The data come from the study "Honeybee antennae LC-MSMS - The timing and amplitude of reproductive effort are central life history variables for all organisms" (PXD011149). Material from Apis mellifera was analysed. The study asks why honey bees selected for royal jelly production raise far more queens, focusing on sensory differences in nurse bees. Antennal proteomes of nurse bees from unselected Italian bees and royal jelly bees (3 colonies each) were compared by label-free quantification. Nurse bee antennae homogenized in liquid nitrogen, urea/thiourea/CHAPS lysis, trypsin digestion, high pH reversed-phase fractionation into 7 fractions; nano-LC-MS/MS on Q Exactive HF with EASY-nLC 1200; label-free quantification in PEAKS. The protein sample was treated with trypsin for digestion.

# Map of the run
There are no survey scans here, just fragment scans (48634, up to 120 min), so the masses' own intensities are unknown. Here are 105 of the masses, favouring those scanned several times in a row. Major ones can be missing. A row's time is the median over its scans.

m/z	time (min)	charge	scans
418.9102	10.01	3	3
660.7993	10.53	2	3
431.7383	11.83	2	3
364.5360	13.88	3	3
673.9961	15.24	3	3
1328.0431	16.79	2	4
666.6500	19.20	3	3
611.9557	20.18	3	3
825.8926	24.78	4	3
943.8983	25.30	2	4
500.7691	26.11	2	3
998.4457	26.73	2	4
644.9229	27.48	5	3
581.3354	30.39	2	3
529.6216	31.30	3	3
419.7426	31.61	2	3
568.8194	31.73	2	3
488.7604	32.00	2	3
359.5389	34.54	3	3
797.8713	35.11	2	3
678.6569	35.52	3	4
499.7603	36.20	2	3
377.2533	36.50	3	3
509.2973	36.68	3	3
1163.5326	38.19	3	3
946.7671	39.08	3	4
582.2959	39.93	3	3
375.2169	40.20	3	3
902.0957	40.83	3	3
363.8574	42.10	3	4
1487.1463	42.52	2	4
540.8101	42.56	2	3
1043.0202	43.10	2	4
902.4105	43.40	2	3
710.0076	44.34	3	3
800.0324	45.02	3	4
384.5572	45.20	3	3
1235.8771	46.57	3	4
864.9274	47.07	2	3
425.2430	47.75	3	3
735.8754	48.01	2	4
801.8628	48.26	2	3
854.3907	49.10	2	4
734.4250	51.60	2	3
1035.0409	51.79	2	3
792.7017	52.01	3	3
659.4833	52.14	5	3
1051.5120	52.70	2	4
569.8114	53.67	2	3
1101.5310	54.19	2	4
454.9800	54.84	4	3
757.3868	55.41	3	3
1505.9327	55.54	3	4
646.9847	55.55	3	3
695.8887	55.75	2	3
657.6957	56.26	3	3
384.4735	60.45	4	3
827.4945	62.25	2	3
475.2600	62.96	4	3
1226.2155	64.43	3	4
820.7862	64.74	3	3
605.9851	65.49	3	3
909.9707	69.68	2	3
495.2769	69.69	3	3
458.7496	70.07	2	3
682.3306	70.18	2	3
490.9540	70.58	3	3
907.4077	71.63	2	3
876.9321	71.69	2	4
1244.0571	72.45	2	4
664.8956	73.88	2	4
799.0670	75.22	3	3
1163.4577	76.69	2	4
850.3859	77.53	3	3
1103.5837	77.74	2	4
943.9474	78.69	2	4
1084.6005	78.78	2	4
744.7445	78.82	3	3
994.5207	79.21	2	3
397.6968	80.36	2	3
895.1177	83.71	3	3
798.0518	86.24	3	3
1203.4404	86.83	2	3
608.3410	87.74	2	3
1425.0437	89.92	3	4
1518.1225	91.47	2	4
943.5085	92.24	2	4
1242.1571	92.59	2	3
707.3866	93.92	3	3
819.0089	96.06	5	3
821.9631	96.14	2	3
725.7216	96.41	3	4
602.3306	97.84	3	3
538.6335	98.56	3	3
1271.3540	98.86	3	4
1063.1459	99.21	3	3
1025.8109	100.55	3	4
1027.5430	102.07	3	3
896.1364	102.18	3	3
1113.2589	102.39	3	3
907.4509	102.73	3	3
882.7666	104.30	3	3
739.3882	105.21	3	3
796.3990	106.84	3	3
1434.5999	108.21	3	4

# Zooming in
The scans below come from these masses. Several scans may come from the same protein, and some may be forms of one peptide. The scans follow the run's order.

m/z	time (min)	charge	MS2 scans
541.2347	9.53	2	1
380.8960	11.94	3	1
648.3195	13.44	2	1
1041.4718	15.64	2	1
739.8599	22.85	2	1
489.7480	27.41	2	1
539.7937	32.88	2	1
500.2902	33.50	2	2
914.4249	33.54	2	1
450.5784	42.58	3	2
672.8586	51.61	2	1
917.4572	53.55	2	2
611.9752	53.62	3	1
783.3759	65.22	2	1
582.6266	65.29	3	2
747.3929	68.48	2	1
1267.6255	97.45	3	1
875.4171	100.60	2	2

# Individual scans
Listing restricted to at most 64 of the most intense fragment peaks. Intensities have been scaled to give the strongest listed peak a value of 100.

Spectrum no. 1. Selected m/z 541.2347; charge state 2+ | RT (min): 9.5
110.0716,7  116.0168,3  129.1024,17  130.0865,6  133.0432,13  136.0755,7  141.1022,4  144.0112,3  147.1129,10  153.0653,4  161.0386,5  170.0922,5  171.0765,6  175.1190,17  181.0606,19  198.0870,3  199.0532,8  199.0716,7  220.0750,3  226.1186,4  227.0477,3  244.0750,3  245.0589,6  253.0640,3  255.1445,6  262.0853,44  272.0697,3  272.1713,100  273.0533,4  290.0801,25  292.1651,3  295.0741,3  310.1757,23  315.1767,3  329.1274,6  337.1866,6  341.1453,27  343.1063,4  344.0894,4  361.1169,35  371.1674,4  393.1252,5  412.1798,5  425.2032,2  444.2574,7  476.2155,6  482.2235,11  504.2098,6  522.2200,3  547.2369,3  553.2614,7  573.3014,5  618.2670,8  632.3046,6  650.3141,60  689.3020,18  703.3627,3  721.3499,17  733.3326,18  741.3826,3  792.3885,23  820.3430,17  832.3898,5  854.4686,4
Potential peptides:
- C(+57.02)EAAPAGDYK (prob. 99%)
Fragment assignments:
y1-H2O: 129.10
y1-NH3: 130.09
a1: 133.04
imm(Y): 136.08
y1: 147.11
internal-PAG: 226.12
a2: 262.09
b2-H2O: 272.07
b2: 290.08
y2-H2O: 292.17
y2: 310.18
internal-PAGD: 341.15
b3-H2O: 343.11
b3: 361.12
y3: 425.20
y4: 482.22
internal-PAGDY: 504.21
y5: 553.26
y6-H2O: 632.30
y6: 650.31
y7: 721.35
y8: 792.39
Probable co-eluting peptide: NM(+15.99)MAAC(+57.02)DPR [z=2] - y1 175.12, y2 272.17, b3 393.13, y5 618.27, y6 689.30, y7 820.34

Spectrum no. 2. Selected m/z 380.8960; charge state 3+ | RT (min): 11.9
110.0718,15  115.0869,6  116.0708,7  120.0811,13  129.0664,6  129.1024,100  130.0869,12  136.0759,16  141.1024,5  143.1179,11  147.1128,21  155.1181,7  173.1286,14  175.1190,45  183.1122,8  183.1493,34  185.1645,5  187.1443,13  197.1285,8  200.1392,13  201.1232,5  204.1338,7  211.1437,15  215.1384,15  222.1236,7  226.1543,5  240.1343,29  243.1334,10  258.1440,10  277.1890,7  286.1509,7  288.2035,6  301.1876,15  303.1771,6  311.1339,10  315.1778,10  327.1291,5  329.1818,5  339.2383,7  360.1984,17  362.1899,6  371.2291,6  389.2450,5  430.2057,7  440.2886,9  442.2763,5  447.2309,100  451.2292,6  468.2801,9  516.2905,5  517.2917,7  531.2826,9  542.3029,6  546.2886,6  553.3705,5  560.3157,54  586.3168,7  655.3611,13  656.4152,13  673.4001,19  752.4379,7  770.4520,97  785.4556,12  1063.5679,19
Potential peptides:
- IEKPILSGQR (prob. 99%)
Fragment assignments:
internal-LS-CO: 173.13
y1: 175.12
internal-LS-H2O: 183.11
internal-PI-CO: 183.15
internal-LS: 201.12
internal-PI: 211.14
a2: 215.14
internal-KP: 226.15
internal-EK-H2O: 240.13
b2: 243.13
internal-EK: 258.14
y2-NH3: 286.15
y2: 303.18
internal-KPI: 339.24
y3: 360.20
b3: 371.23
y4-NH3: 430.21
a4: 440.29
y4: 447.23
b4: 468.28
y5-H2O: 542.30
y5: 560.32
y6: 673.40
y7-H2O: 752.44
y7: 770.45

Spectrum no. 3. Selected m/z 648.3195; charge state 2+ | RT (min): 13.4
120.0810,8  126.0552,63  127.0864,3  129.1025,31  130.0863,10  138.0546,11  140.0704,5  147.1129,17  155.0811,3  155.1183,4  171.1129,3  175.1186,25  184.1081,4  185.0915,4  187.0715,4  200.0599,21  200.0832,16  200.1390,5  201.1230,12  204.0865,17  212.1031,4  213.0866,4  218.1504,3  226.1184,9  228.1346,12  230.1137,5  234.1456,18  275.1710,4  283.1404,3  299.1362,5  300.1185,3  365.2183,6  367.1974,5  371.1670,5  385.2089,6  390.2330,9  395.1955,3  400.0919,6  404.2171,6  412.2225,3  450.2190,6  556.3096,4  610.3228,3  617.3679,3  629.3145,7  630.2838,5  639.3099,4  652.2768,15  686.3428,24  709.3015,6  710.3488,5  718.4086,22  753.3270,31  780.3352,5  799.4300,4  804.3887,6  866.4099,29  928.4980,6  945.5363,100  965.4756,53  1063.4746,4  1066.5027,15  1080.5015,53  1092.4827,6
Potential peptides:
- QTSILTSDTDSK (prob. 99%)
Fragment assignments:
y1-H2O: 129.10
y1-NH3: 130.09
y1: 147.11
b2-H2O: 212.10
b2-NH3: 213.09
b2: 230.11
y2: 234.15
b3-H2O: 299.14
b3-NH3: 300.12
b4-H2O: 412.22
y4: 450.22
parent-H2O++: 639.31
y6: 652.28
y7: 753.33
y8: 866.41

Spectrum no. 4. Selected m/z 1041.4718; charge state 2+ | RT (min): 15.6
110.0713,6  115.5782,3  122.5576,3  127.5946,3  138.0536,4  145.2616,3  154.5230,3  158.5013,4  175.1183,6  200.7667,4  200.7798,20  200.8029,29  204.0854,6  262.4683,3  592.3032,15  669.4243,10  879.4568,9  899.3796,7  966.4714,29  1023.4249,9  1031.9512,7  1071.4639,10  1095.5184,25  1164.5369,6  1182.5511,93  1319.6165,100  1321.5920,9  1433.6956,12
Potential peptides: unidentified

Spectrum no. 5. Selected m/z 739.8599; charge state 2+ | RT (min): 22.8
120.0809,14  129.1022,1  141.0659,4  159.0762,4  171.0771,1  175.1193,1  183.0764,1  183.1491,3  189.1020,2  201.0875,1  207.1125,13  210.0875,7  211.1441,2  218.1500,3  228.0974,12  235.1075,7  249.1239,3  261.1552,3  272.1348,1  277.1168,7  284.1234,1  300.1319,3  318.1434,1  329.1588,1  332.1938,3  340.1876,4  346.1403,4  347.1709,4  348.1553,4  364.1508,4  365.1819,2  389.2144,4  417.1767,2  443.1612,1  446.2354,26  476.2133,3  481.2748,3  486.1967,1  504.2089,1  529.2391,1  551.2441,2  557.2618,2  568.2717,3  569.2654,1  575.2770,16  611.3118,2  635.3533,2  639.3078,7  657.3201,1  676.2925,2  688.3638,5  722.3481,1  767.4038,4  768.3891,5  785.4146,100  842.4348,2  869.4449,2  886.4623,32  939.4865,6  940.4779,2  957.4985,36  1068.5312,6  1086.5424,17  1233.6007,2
Potential peptides:
- GTSFEATPLEGGNAK (prob. 99%)
Fragment assignments:
imm(F): 120.08
y1-H2O: 129.10
b2-H2O: 141.07
b2: 159.08
internal-EA-H2O: 183.08
internal-PL-CO: 183.15
internal-EA: 201.09
internal-SF-CO: 207.11
internal-PL: 211.14
y2: 218.15
b3-H2O: 228.10
internal-SF: 235.11
internal-FE-CO: 249.12
internal-FE: 277.12
internal-GGNA: 300.13
y3: 332.19
internal-PLE: 340.19
internal-SFE-H2O: 346.14
internal-FEA: 348.16
internal-SFE: 364.15
y4: 389.21
y5: 446.24
b5-H2O: 504.21
y6-H2O: 557.26
internal-PLEGGN: 568.27
y6: 575.28
b7-H2O: 676.29
y7: 688.36
y8-H2O: 767.40
y8-NH3: 768.39
y8: 785.41
y9: 886.46
y10-H2O: 939.49
y10-NH3: 940.48
y10: 957.50
y11-H2O: 1068.53
y11: 1086.54
y12: 1233.60

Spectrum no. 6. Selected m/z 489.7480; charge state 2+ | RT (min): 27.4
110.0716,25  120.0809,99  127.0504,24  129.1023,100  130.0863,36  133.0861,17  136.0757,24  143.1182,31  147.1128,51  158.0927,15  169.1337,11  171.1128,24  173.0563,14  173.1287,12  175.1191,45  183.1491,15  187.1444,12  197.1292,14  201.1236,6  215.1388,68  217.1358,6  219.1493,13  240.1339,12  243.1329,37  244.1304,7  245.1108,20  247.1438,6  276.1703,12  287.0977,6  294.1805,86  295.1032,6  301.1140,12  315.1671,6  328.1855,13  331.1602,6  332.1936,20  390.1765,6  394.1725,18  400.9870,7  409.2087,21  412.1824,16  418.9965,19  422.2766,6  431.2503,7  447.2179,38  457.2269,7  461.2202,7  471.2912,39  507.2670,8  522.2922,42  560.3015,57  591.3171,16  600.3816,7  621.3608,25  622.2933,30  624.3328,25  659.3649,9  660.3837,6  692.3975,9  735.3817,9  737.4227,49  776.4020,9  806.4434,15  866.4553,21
Potential peptides:
- GDNAVLDFK (prob. 99%)
Fragment assignments:
imm(F): 120.08
y1-H2O: 129.10
y1-NH3: 130.09
y1: 147.11
b2: 173.06
y2-H2O: 276.17
b3: 287.10
y2: 294.18
internal-DNA: 301.11
internal-VLD: 328.19
y3: 409.21
y4: 522.29
y5: 621.36
y6: 692.40
y7: 806.44

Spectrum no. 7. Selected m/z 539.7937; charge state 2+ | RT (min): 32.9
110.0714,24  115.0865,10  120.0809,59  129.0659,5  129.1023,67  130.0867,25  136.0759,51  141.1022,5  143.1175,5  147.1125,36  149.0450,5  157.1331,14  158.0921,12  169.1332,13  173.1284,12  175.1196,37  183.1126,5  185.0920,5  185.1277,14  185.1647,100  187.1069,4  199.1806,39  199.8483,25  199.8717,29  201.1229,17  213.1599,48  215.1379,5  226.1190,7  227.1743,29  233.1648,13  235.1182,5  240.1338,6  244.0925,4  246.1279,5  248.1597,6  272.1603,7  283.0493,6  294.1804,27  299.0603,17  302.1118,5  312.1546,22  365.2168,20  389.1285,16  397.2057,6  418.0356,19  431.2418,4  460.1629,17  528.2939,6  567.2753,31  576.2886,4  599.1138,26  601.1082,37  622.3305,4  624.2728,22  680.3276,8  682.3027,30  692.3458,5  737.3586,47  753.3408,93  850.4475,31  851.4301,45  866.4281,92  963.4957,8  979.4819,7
Potential peptides:
- VLIADSDAFK (prob. 99%)
Fragment assignments:
imm(F): 120.08
y1-H2O: 129.10
y1-NH3: 130.09
y1: 147.11
a2: 185.16
b2: 213.16
y2: 294.18
y3: 365.22
internal-ADSD: 389.13
y5: 567.28
y6: 682.30
y7: 753.34
y8: 866.43

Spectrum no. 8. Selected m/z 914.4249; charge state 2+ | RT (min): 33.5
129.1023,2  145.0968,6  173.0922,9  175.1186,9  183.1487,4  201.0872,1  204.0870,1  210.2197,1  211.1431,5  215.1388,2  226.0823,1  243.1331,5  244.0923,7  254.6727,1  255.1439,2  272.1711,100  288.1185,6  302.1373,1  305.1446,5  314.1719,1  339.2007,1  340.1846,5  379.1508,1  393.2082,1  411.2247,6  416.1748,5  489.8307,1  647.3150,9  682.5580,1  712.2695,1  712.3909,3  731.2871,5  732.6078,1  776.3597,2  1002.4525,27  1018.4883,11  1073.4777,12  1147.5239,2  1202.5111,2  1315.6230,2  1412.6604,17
Potential peptides:
- TADQPLEAPEEPYDPR (prob. 99%)
Fragment assignments:
a2: 145.10
b2: 173.09
y1: 175.12
internal-PL-CO: 183.15
internal-EA: 201.09
internal-PL: 211.14
internal-LE-CO: 215.14
internal-LE: 243.13
internal-DQ: 244.09
y2-NH3: 255.14
y2: 272.17
b3: 288.12
internal-LEA: 314.17
internal-QPL: 339.20
internal-PLE: 340.18
internal-PLEA: 411.22
b4: 416.17
y5: 647.32
internal-PEEPYD: 731.29
y6: 776.36
y8: 1002.45
y9: 1073.48
y10: 1202.51
y11: 1315.62
y12: 1412.66

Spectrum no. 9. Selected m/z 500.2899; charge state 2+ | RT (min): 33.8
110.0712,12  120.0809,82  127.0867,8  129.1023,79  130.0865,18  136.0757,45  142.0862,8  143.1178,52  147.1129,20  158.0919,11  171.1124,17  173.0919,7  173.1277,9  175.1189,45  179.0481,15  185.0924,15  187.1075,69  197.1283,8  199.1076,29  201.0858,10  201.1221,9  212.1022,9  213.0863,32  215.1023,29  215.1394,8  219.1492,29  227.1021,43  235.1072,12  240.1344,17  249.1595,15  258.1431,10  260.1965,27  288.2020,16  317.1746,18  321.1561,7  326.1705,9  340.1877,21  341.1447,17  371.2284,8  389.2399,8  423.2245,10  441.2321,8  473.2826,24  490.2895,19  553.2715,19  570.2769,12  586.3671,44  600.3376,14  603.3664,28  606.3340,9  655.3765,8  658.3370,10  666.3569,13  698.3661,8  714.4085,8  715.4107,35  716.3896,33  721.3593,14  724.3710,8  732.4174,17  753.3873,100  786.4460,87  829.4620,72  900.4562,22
Potential peptides:
- AVPELTEKL (prob. 99%)
Fragment assignments:
a2: 143.12
b2: 171.11
y2: 260.20
y3-H2O: 371.23
y3: 389.24
y4: 490.29
y5: 603.37
y6-H2O: 714.41
y6: 732.42
y7: 829.46
Probable co-eluting peptide: DVAELANIR [z=2] - y1 175.12, b2 215.10, y2 288.20, y4 473.28, y5 586.37, y6 715.41, y7 786.45

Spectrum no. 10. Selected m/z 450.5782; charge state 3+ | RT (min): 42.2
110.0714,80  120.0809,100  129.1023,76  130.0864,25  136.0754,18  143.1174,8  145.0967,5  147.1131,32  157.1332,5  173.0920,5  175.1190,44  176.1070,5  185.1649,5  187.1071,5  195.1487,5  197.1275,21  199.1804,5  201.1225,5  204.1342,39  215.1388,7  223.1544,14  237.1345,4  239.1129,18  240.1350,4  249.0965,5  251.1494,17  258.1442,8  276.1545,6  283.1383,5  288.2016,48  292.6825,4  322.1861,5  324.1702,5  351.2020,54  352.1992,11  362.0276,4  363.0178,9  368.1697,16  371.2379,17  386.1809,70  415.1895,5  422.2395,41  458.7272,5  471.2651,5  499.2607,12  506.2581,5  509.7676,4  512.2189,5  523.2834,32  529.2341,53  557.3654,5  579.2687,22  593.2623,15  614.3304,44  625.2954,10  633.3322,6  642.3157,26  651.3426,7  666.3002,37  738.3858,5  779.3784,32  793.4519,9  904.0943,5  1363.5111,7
Potential peptides:
- FTHILSGATAFGK (prob. 99%)
Fragment assignments:
imm(H): 110.07
imm(F): 120.08
y1-H2O: 129.10
y1-NH3: 130.09
internal-AT-CO: 145.10
y1: 147.11
internal-AT: 173.09
y3++: 176.11
y2-NH3: 187.11
internal-LS: 201.12
y2: 204.13
internal-HI-CO: 223.15
internal-TH: 239.11
internal-LSG-H2O: 240.14
internal-HI: 251.15
internal-LSG: 258.14
y10+++: 322.19
y3: 351.20
internal-THI: 352.20
b3-H2O: 368.17
b3: 386.18
y4: 422.24
b4: 499.26
y5-NH3: 506.26
y5: 523.28
y7-H2O: 633.33
y7: 651.34
y8: 738.39

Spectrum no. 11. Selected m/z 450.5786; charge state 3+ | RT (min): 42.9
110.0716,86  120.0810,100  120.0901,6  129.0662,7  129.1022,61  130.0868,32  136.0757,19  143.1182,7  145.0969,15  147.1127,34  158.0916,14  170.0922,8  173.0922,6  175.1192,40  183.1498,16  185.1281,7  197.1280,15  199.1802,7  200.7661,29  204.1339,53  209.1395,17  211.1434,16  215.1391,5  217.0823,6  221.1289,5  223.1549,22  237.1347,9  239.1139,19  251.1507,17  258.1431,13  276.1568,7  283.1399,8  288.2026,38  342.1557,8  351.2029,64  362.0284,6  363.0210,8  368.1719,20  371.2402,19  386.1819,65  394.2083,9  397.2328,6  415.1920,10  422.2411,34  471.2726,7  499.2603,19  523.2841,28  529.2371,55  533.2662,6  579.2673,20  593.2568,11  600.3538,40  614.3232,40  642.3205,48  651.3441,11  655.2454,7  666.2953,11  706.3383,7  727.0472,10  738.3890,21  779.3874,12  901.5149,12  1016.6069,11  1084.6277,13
Same precursor as scan 10. Shared peaks include that scan's b3, b4, y1, y2, y3, y4, y5 and y7.
Potential peptides:
- FTHILSGATAFGK (prob. 99%)
Fragment assignments:
imm(H): 110.07
imm(F): 120.08
internal-GA: 129.07
y1-H2O: 129.10
y1-NH3: 130.09
internal-AT-CO: 145.10
y1: 147.11
internal-AT: 173.09
y2: 204.13
a2: 221.13
internal-HI-CO: 223.15
internal-TH: 239.11
internal-HI: 251.15
internal-LSG: 258.14
y3: 351.20
b3-H2O: 368.17
b3: 386.18
y4: 422.24
a4: 471.27
b4: 499.26
y5: 523.28
y7: 651.34

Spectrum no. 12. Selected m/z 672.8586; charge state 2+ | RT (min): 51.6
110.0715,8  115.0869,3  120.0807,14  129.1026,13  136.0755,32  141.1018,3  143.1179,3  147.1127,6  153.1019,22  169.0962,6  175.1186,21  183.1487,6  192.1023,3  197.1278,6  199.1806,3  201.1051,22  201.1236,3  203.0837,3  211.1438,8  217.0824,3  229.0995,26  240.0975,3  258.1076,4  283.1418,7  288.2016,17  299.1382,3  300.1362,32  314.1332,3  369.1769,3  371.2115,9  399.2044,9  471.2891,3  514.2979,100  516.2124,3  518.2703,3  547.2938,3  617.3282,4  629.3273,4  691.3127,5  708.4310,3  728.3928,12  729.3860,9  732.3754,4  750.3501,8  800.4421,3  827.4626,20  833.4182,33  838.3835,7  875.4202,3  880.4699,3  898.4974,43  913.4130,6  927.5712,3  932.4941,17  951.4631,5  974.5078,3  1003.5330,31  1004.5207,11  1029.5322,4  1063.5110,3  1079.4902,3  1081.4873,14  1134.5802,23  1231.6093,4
Potential peptides:
- IPMAVTNAVSWR (prob. 99%)
Fragment assignments:
y1: 175.12
a2: 183.15
b2: 211.14
internal-PMA: 300.14
internal-PMAV: 399.20
y4: 547.29
y6: 732.38
y7: 833.42
b9-NH3: 880.47
y8: 932.49
y9: 1003.53
y10: 1134.58
y11: 1231.61

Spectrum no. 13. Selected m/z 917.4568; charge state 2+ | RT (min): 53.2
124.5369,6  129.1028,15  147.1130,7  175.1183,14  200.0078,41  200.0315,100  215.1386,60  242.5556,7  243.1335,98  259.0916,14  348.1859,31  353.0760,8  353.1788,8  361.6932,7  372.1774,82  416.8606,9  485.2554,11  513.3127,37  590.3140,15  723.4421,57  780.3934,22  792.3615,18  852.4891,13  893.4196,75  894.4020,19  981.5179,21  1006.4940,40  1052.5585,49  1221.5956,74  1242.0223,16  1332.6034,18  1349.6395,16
Potential peptides:
- LEELQSQITSDLESNK (prob. 99%)
Fragment assignments:
y1-H2O: 129.10
y1: 147.11
a2: 215.14
b2: 243.13
internal-EE: 259.09
y3: 348.19
b3: 372.18
b4: 485.26
y5: 590.31
y7: 792.36
y8: 893.42
y9: 1006.49
y11: 1221.60
y12-NH3: 1332.60
y12: 1349.64

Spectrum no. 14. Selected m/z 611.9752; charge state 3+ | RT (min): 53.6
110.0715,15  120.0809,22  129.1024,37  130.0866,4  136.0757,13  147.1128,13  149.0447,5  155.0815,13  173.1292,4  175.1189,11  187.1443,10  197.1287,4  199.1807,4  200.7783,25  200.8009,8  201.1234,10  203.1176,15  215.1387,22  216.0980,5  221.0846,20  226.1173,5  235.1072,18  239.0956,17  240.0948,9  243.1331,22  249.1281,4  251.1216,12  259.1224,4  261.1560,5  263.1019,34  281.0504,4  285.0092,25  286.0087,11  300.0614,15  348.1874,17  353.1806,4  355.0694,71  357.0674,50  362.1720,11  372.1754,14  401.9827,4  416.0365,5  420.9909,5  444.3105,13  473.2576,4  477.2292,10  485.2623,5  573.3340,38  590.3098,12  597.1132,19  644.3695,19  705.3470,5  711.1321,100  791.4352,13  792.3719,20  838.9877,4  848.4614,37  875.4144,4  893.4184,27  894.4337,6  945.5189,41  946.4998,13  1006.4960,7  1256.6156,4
The same neutral mass as scan 13, in a different charge state and at about the same time. The peaks in common include scan 13's b3, b4, y1, y3, y5, y7, y8 and y9.
Potential peptides:
- LEELQSQITSDLESNK (prob. 99%)
Fragment assignments:
y1-H2O: 129.10
y1-NH3: 130.09
y1: 147.11
a2: 215.14
b2: 243.13
y2: 261.16
y3: 348.19
b3: 372.18
y4: 477.23
b4: 485.26
y5: 590.31
y6: 705.35
y7: 792.37
y8-H2O: 875.41
y8: 893.42
y9: 1006.50

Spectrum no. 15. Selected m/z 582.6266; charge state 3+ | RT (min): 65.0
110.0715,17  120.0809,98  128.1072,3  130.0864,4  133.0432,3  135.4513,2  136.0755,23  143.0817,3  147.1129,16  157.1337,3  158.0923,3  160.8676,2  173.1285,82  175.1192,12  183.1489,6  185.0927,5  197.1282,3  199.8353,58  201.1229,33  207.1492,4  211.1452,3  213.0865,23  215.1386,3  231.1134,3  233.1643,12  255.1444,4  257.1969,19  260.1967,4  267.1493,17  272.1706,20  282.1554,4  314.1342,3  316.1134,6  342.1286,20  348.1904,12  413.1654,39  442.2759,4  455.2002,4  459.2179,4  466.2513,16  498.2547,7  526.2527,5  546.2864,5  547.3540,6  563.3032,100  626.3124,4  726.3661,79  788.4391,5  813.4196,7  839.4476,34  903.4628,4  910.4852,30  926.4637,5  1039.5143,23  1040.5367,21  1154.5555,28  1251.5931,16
Potential peptides:
- SLFFPDEAIYPGHPR (prob. 99%)
Fragment assignments:
imm(H): 110.07
imm(F): 120.08
imm(Y): 136.08
y1-NH3: 158.09
a2: 173.13
y1: 175.12
internal-PD-CO: 185.09
b2: 201.12
internal-PD: 213.09
y2-NH3: 255.14
y2: 272.17
y5++: 282.16
internal-DEA: 316.11
internal-PDE: 342.13
b3: 348.19
internal-PDEA: 413.17
internal-YPGH: 455.20
y4: 466.25
internal-PDEAI: 526.25
y5: 563.30
y11++: 626.31
y6: 726.37
y7: 839.45
y8: 910.49
y10: 1154.56

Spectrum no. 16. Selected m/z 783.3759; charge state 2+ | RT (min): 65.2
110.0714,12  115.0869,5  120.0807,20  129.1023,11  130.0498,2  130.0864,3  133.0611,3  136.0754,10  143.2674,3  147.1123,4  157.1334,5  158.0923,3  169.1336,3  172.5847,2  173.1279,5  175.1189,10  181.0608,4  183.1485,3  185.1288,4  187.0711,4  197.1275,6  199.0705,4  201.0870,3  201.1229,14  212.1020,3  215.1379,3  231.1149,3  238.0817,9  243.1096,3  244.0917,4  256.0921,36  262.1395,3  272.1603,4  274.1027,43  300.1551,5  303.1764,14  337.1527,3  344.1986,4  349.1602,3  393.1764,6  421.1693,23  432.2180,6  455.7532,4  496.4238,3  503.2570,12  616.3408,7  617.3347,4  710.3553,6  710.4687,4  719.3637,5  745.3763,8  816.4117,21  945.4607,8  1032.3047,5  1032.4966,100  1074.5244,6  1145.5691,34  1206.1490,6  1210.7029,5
Potential peptides:
- (+42.01)-SSGFISEAEIAEQR (prob. 99%)
Fragment assignments:
imm(F): 120.08
b1: 130.05
internal-IA-CO: 157.13
y1-NH3: 158.09
internal-IS-CO: 173.13
y1: 175.12
internal-IA: 185.13
b2-H2O: 199.07
internal-EA: 201.09
internal-IS: 201.12
b3-H2O: 256.09
b3: 274.10
y2: 303.18
a4: 393.18
b4: 421.17
y3: 432.22
y4: 503.26
y5: 616.34
y6: 745.38
y7: 816.41
y8: 945.46
y9: 1032.50
y10: 1145.57

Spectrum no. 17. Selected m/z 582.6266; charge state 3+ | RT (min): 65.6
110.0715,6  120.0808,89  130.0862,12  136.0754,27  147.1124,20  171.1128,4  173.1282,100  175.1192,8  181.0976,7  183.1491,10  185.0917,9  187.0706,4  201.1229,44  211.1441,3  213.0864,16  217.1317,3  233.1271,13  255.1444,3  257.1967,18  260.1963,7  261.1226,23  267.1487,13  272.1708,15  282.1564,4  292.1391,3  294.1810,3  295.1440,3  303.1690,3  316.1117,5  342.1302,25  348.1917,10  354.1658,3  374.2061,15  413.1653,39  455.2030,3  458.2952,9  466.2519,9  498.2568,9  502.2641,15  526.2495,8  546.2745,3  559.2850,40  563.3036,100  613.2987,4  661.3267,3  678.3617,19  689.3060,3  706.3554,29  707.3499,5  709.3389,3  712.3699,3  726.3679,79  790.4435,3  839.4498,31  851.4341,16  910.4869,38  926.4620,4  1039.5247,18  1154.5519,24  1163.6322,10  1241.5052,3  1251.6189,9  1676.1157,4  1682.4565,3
The same precursor as scan 15. Recurring here: scan 15's y2, y4, y5, y5++, y6, y7, y8 and y10.
Potential peptides:
- SLFFPDEAIYPGHPR (prob. 99%)
Fragment assignments:
imm(H): 110.07
imm(F): 120.08
imm(Y): 136.08
a2: 173.13
y1: 175.12
internal-PD-CO: 185.09
b2: 201.12
internal-PD: 213.09
internal-YP-CO: 233.13
y2-NH3: 255.14
internal-YP: 261.12
internal-FF-CO: 267.15
y2: 272.17
y5++: 282.16
internal-PGH: 292.14
internal-FF: 295.14
internal-DEA: 316.11
internal-PDE: 342.13
b3: 348.19
internal-IYP: 374.21
internal-PDEA: 413.17
internal-YPGH: 455.20
y4: 466.25
internal-PDEAI: 526.25
y5-NH3: 546.27
y5: 563.30
y6-NH3: 709.34
y6: 726.37
y7: 839.45
y8: 910.49
y9: 1039.52
y10: 1154.55
y11: 1251.62

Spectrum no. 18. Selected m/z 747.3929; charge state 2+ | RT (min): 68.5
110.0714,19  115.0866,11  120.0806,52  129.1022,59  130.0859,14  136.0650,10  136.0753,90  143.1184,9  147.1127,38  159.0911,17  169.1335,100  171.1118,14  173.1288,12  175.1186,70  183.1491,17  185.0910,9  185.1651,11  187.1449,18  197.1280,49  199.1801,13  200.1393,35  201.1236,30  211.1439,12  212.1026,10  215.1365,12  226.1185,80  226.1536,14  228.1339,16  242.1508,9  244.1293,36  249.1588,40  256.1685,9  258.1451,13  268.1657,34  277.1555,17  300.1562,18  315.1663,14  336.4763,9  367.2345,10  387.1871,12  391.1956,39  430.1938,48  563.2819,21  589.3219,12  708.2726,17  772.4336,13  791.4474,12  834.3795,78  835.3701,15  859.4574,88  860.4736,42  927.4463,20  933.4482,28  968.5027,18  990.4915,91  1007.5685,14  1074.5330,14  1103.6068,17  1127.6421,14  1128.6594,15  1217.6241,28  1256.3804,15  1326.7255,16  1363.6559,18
Potential peptides:
- LYNLMSLNELQR (prob. 99%)
Fragment assignments:
imm(Y): 136.08
y1: 175.12
a2: 249.16
b2: 277.16
internal-SLN: 315.17
b3: 391.20
y6: 772.43
y7: 859.46
y8: 990.49
y9: 1103.61
y10: 1217.62
y11-NH3: 1363.66

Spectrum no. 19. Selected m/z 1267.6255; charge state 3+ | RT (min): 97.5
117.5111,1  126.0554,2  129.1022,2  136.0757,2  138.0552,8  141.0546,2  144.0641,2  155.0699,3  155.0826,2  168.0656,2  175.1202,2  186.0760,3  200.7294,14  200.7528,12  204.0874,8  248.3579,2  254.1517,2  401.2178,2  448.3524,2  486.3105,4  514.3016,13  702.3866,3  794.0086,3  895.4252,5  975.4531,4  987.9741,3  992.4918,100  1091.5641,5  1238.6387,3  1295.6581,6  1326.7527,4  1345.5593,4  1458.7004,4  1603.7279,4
Potential peptides:
- GPVLFPPGPPPNNEDSSGVIVGASGYGFVPPNQAFYR (prob. 90%)
Fragment assignments:
imm(Y): 136.08
b2: 155.08
y1: 175.12
b3: 254.15
internal-GFVP: 401.22
a5: 486.31
b5: 514.30
y7: 895.43
y8-NH3: 975.45
y8: 992.49
y9: 1091.56
y10: 1238.64
y11: 1295.66
y12: 1458.70

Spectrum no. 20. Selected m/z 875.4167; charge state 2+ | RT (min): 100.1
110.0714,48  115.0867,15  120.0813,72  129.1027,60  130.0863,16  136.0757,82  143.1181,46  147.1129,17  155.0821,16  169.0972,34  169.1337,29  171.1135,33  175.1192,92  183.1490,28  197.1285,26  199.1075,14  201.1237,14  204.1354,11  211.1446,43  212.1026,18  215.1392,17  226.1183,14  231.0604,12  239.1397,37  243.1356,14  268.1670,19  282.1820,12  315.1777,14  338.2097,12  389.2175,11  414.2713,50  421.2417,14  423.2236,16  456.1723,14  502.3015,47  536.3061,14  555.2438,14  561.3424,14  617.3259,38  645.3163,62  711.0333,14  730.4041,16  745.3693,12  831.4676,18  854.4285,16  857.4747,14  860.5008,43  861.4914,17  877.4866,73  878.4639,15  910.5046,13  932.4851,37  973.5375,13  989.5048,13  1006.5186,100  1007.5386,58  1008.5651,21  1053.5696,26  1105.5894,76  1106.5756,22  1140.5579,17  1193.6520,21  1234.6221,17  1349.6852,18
Potential peptides:
- GLDDDEVEFLDLVDR (prob. 99%)
Fragment assignments:
imm(F): 120.08
a2: 143.12
b2: 171.11
y1: 175.12
y3: 389.22
y4: 502.30
y5: 617.33
y6: 730.40
y7: 877.49
y8-NH3: 989.50
y8: 1006.52
y9: 1105.59
y10: 1234.62
y11: 1349.69

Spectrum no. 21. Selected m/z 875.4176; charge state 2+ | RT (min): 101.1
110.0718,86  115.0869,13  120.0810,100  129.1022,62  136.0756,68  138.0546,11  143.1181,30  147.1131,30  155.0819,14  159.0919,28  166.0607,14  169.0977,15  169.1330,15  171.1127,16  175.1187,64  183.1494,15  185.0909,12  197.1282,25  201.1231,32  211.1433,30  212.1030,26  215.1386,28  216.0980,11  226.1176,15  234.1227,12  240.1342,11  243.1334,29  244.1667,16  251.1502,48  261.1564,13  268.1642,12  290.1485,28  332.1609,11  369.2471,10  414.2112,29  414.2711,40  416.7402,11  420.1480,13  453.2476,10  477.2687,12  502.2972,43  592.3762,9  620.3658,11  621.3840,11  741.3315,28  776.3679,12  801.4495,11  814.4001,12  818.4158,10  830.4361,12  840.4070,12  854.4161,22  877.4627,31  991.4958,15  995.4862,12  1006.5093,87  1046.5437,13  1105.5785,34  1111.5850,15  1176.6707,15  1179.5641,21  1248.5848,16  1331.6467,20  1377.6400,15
Same precursor as scan 20. Shared peaks include that scan's b2, y1, y4, y8 and y9.
Potential peptides:
- GLDDDEVEFLDLVDR (prob. 90%)
Fragment assignments:
imm(F): 120.08
a2: 143.12
b2: 171.11
y1: 175.12
y2: 290.15
y4: 502.30
y7: 877.46
y8: 1006.51
y9: 1105.58
y11-H2O: 1331.65

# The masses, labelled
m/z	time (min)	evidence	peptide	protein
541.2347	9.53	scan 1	C(+57.02)EAAPAGDYK	Electron transfer flavoprotein subunit alpha (A0A7M7RA70)
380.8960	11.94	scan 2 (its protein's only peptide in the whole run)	IEKPILSGQR	Protein krasavietz (A0A7M7TF94) (rests on one peptide)
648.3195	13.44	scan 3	QTSILTSDTDSK	Dynactin subunit 2 (A0A7M7TFG5)
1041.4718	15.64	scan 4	unlabelled	-
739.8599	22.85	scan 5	GTSFEATPLEGGNAK	Electron transfer flavoprotein subunit alpha (A0A7M7RA70)
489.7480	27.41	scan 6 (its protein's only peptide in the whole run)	GDNAVLDFK	Signal peptidase complex subunit 3 (A0A7M7G8Y9) (rests on one peptide)
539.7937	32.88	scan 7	VLIADSDAFK	Electron transfer flavoprotein subunit alpha (A0A7M7RA70)
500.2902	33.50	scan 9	AVPELTEKL	Electron transfer flavoprotein subunit alpha (A0A7M7RA70)
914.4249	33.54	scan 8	TADQPLEAPEEPYDPR	Protein FAM192A (A0A7M7MV34)
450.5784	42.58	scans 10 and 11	FTHILSGATAFGK	Electron transfer flavoprotein subunit alpha (A0A7M7RA70)
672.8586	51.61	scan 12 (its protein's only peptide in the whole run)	IPMAVTNAVSWR	AP-1 complex subunit mu-1 (A0A7M7GBG0) (rests on one peptide)
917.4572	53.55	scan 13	LEELQSQITSDLESNK	Dynactin subunit 2 (A0A7M7TFG5)
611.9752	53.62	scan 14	LEELQSQITSDLESNK	Dynactin subunit 2 (A0A7M7TFG5)
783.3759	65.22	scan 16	(+42.01)-SSGFISEAEIAEQR	Protein FAM192A (A0A7M7MV34)
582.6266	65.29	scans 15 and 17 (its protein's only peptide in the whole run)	SLFFPDEAIYPGHPR	Glutamate--cysteine ligase (A0A7M7MPR9) (rests on one peptide)
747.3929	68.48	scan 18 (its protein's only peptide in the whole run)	LYNLMSLNELQR	Endothelin-converting enzyme homolog isoform X1 (A0A7M7H0G0) (rests on one peptide)
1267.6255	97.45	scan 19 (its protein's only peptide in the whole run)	GPVLFPPGPPPNNEDSSGVIVGASGYGFVPPNQAFYR	Wat (rests on one peptide)
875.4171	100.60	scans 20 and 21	GLDDDEVEFLDLVDR	Protein FAM192A (A0A7M7MV34)

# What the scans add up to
- Scans 1, 5, 7, 9, 10 and 11: 5 peptides of Electron transfer flavoprotein subunit alpha (551710, A0A7M7RA70). These scans cover residues 78-87, 107-119, 172-196 and 325-333 of its 333 residues.
- Scans 3, 13 and 14: 2 peptides of Dynactin subunit 2 (412267, A0A7M7TFG5). These scans cover residues 180-191 and 357-372 of its 405 residues.
- Scans 8, 16, 20 and 21: 3 peptides of Protein FAM192A (LOC726096, A0A7M7MV34). These scans cover residues 2-15, 27-42 and 71-85 of its 264 residues.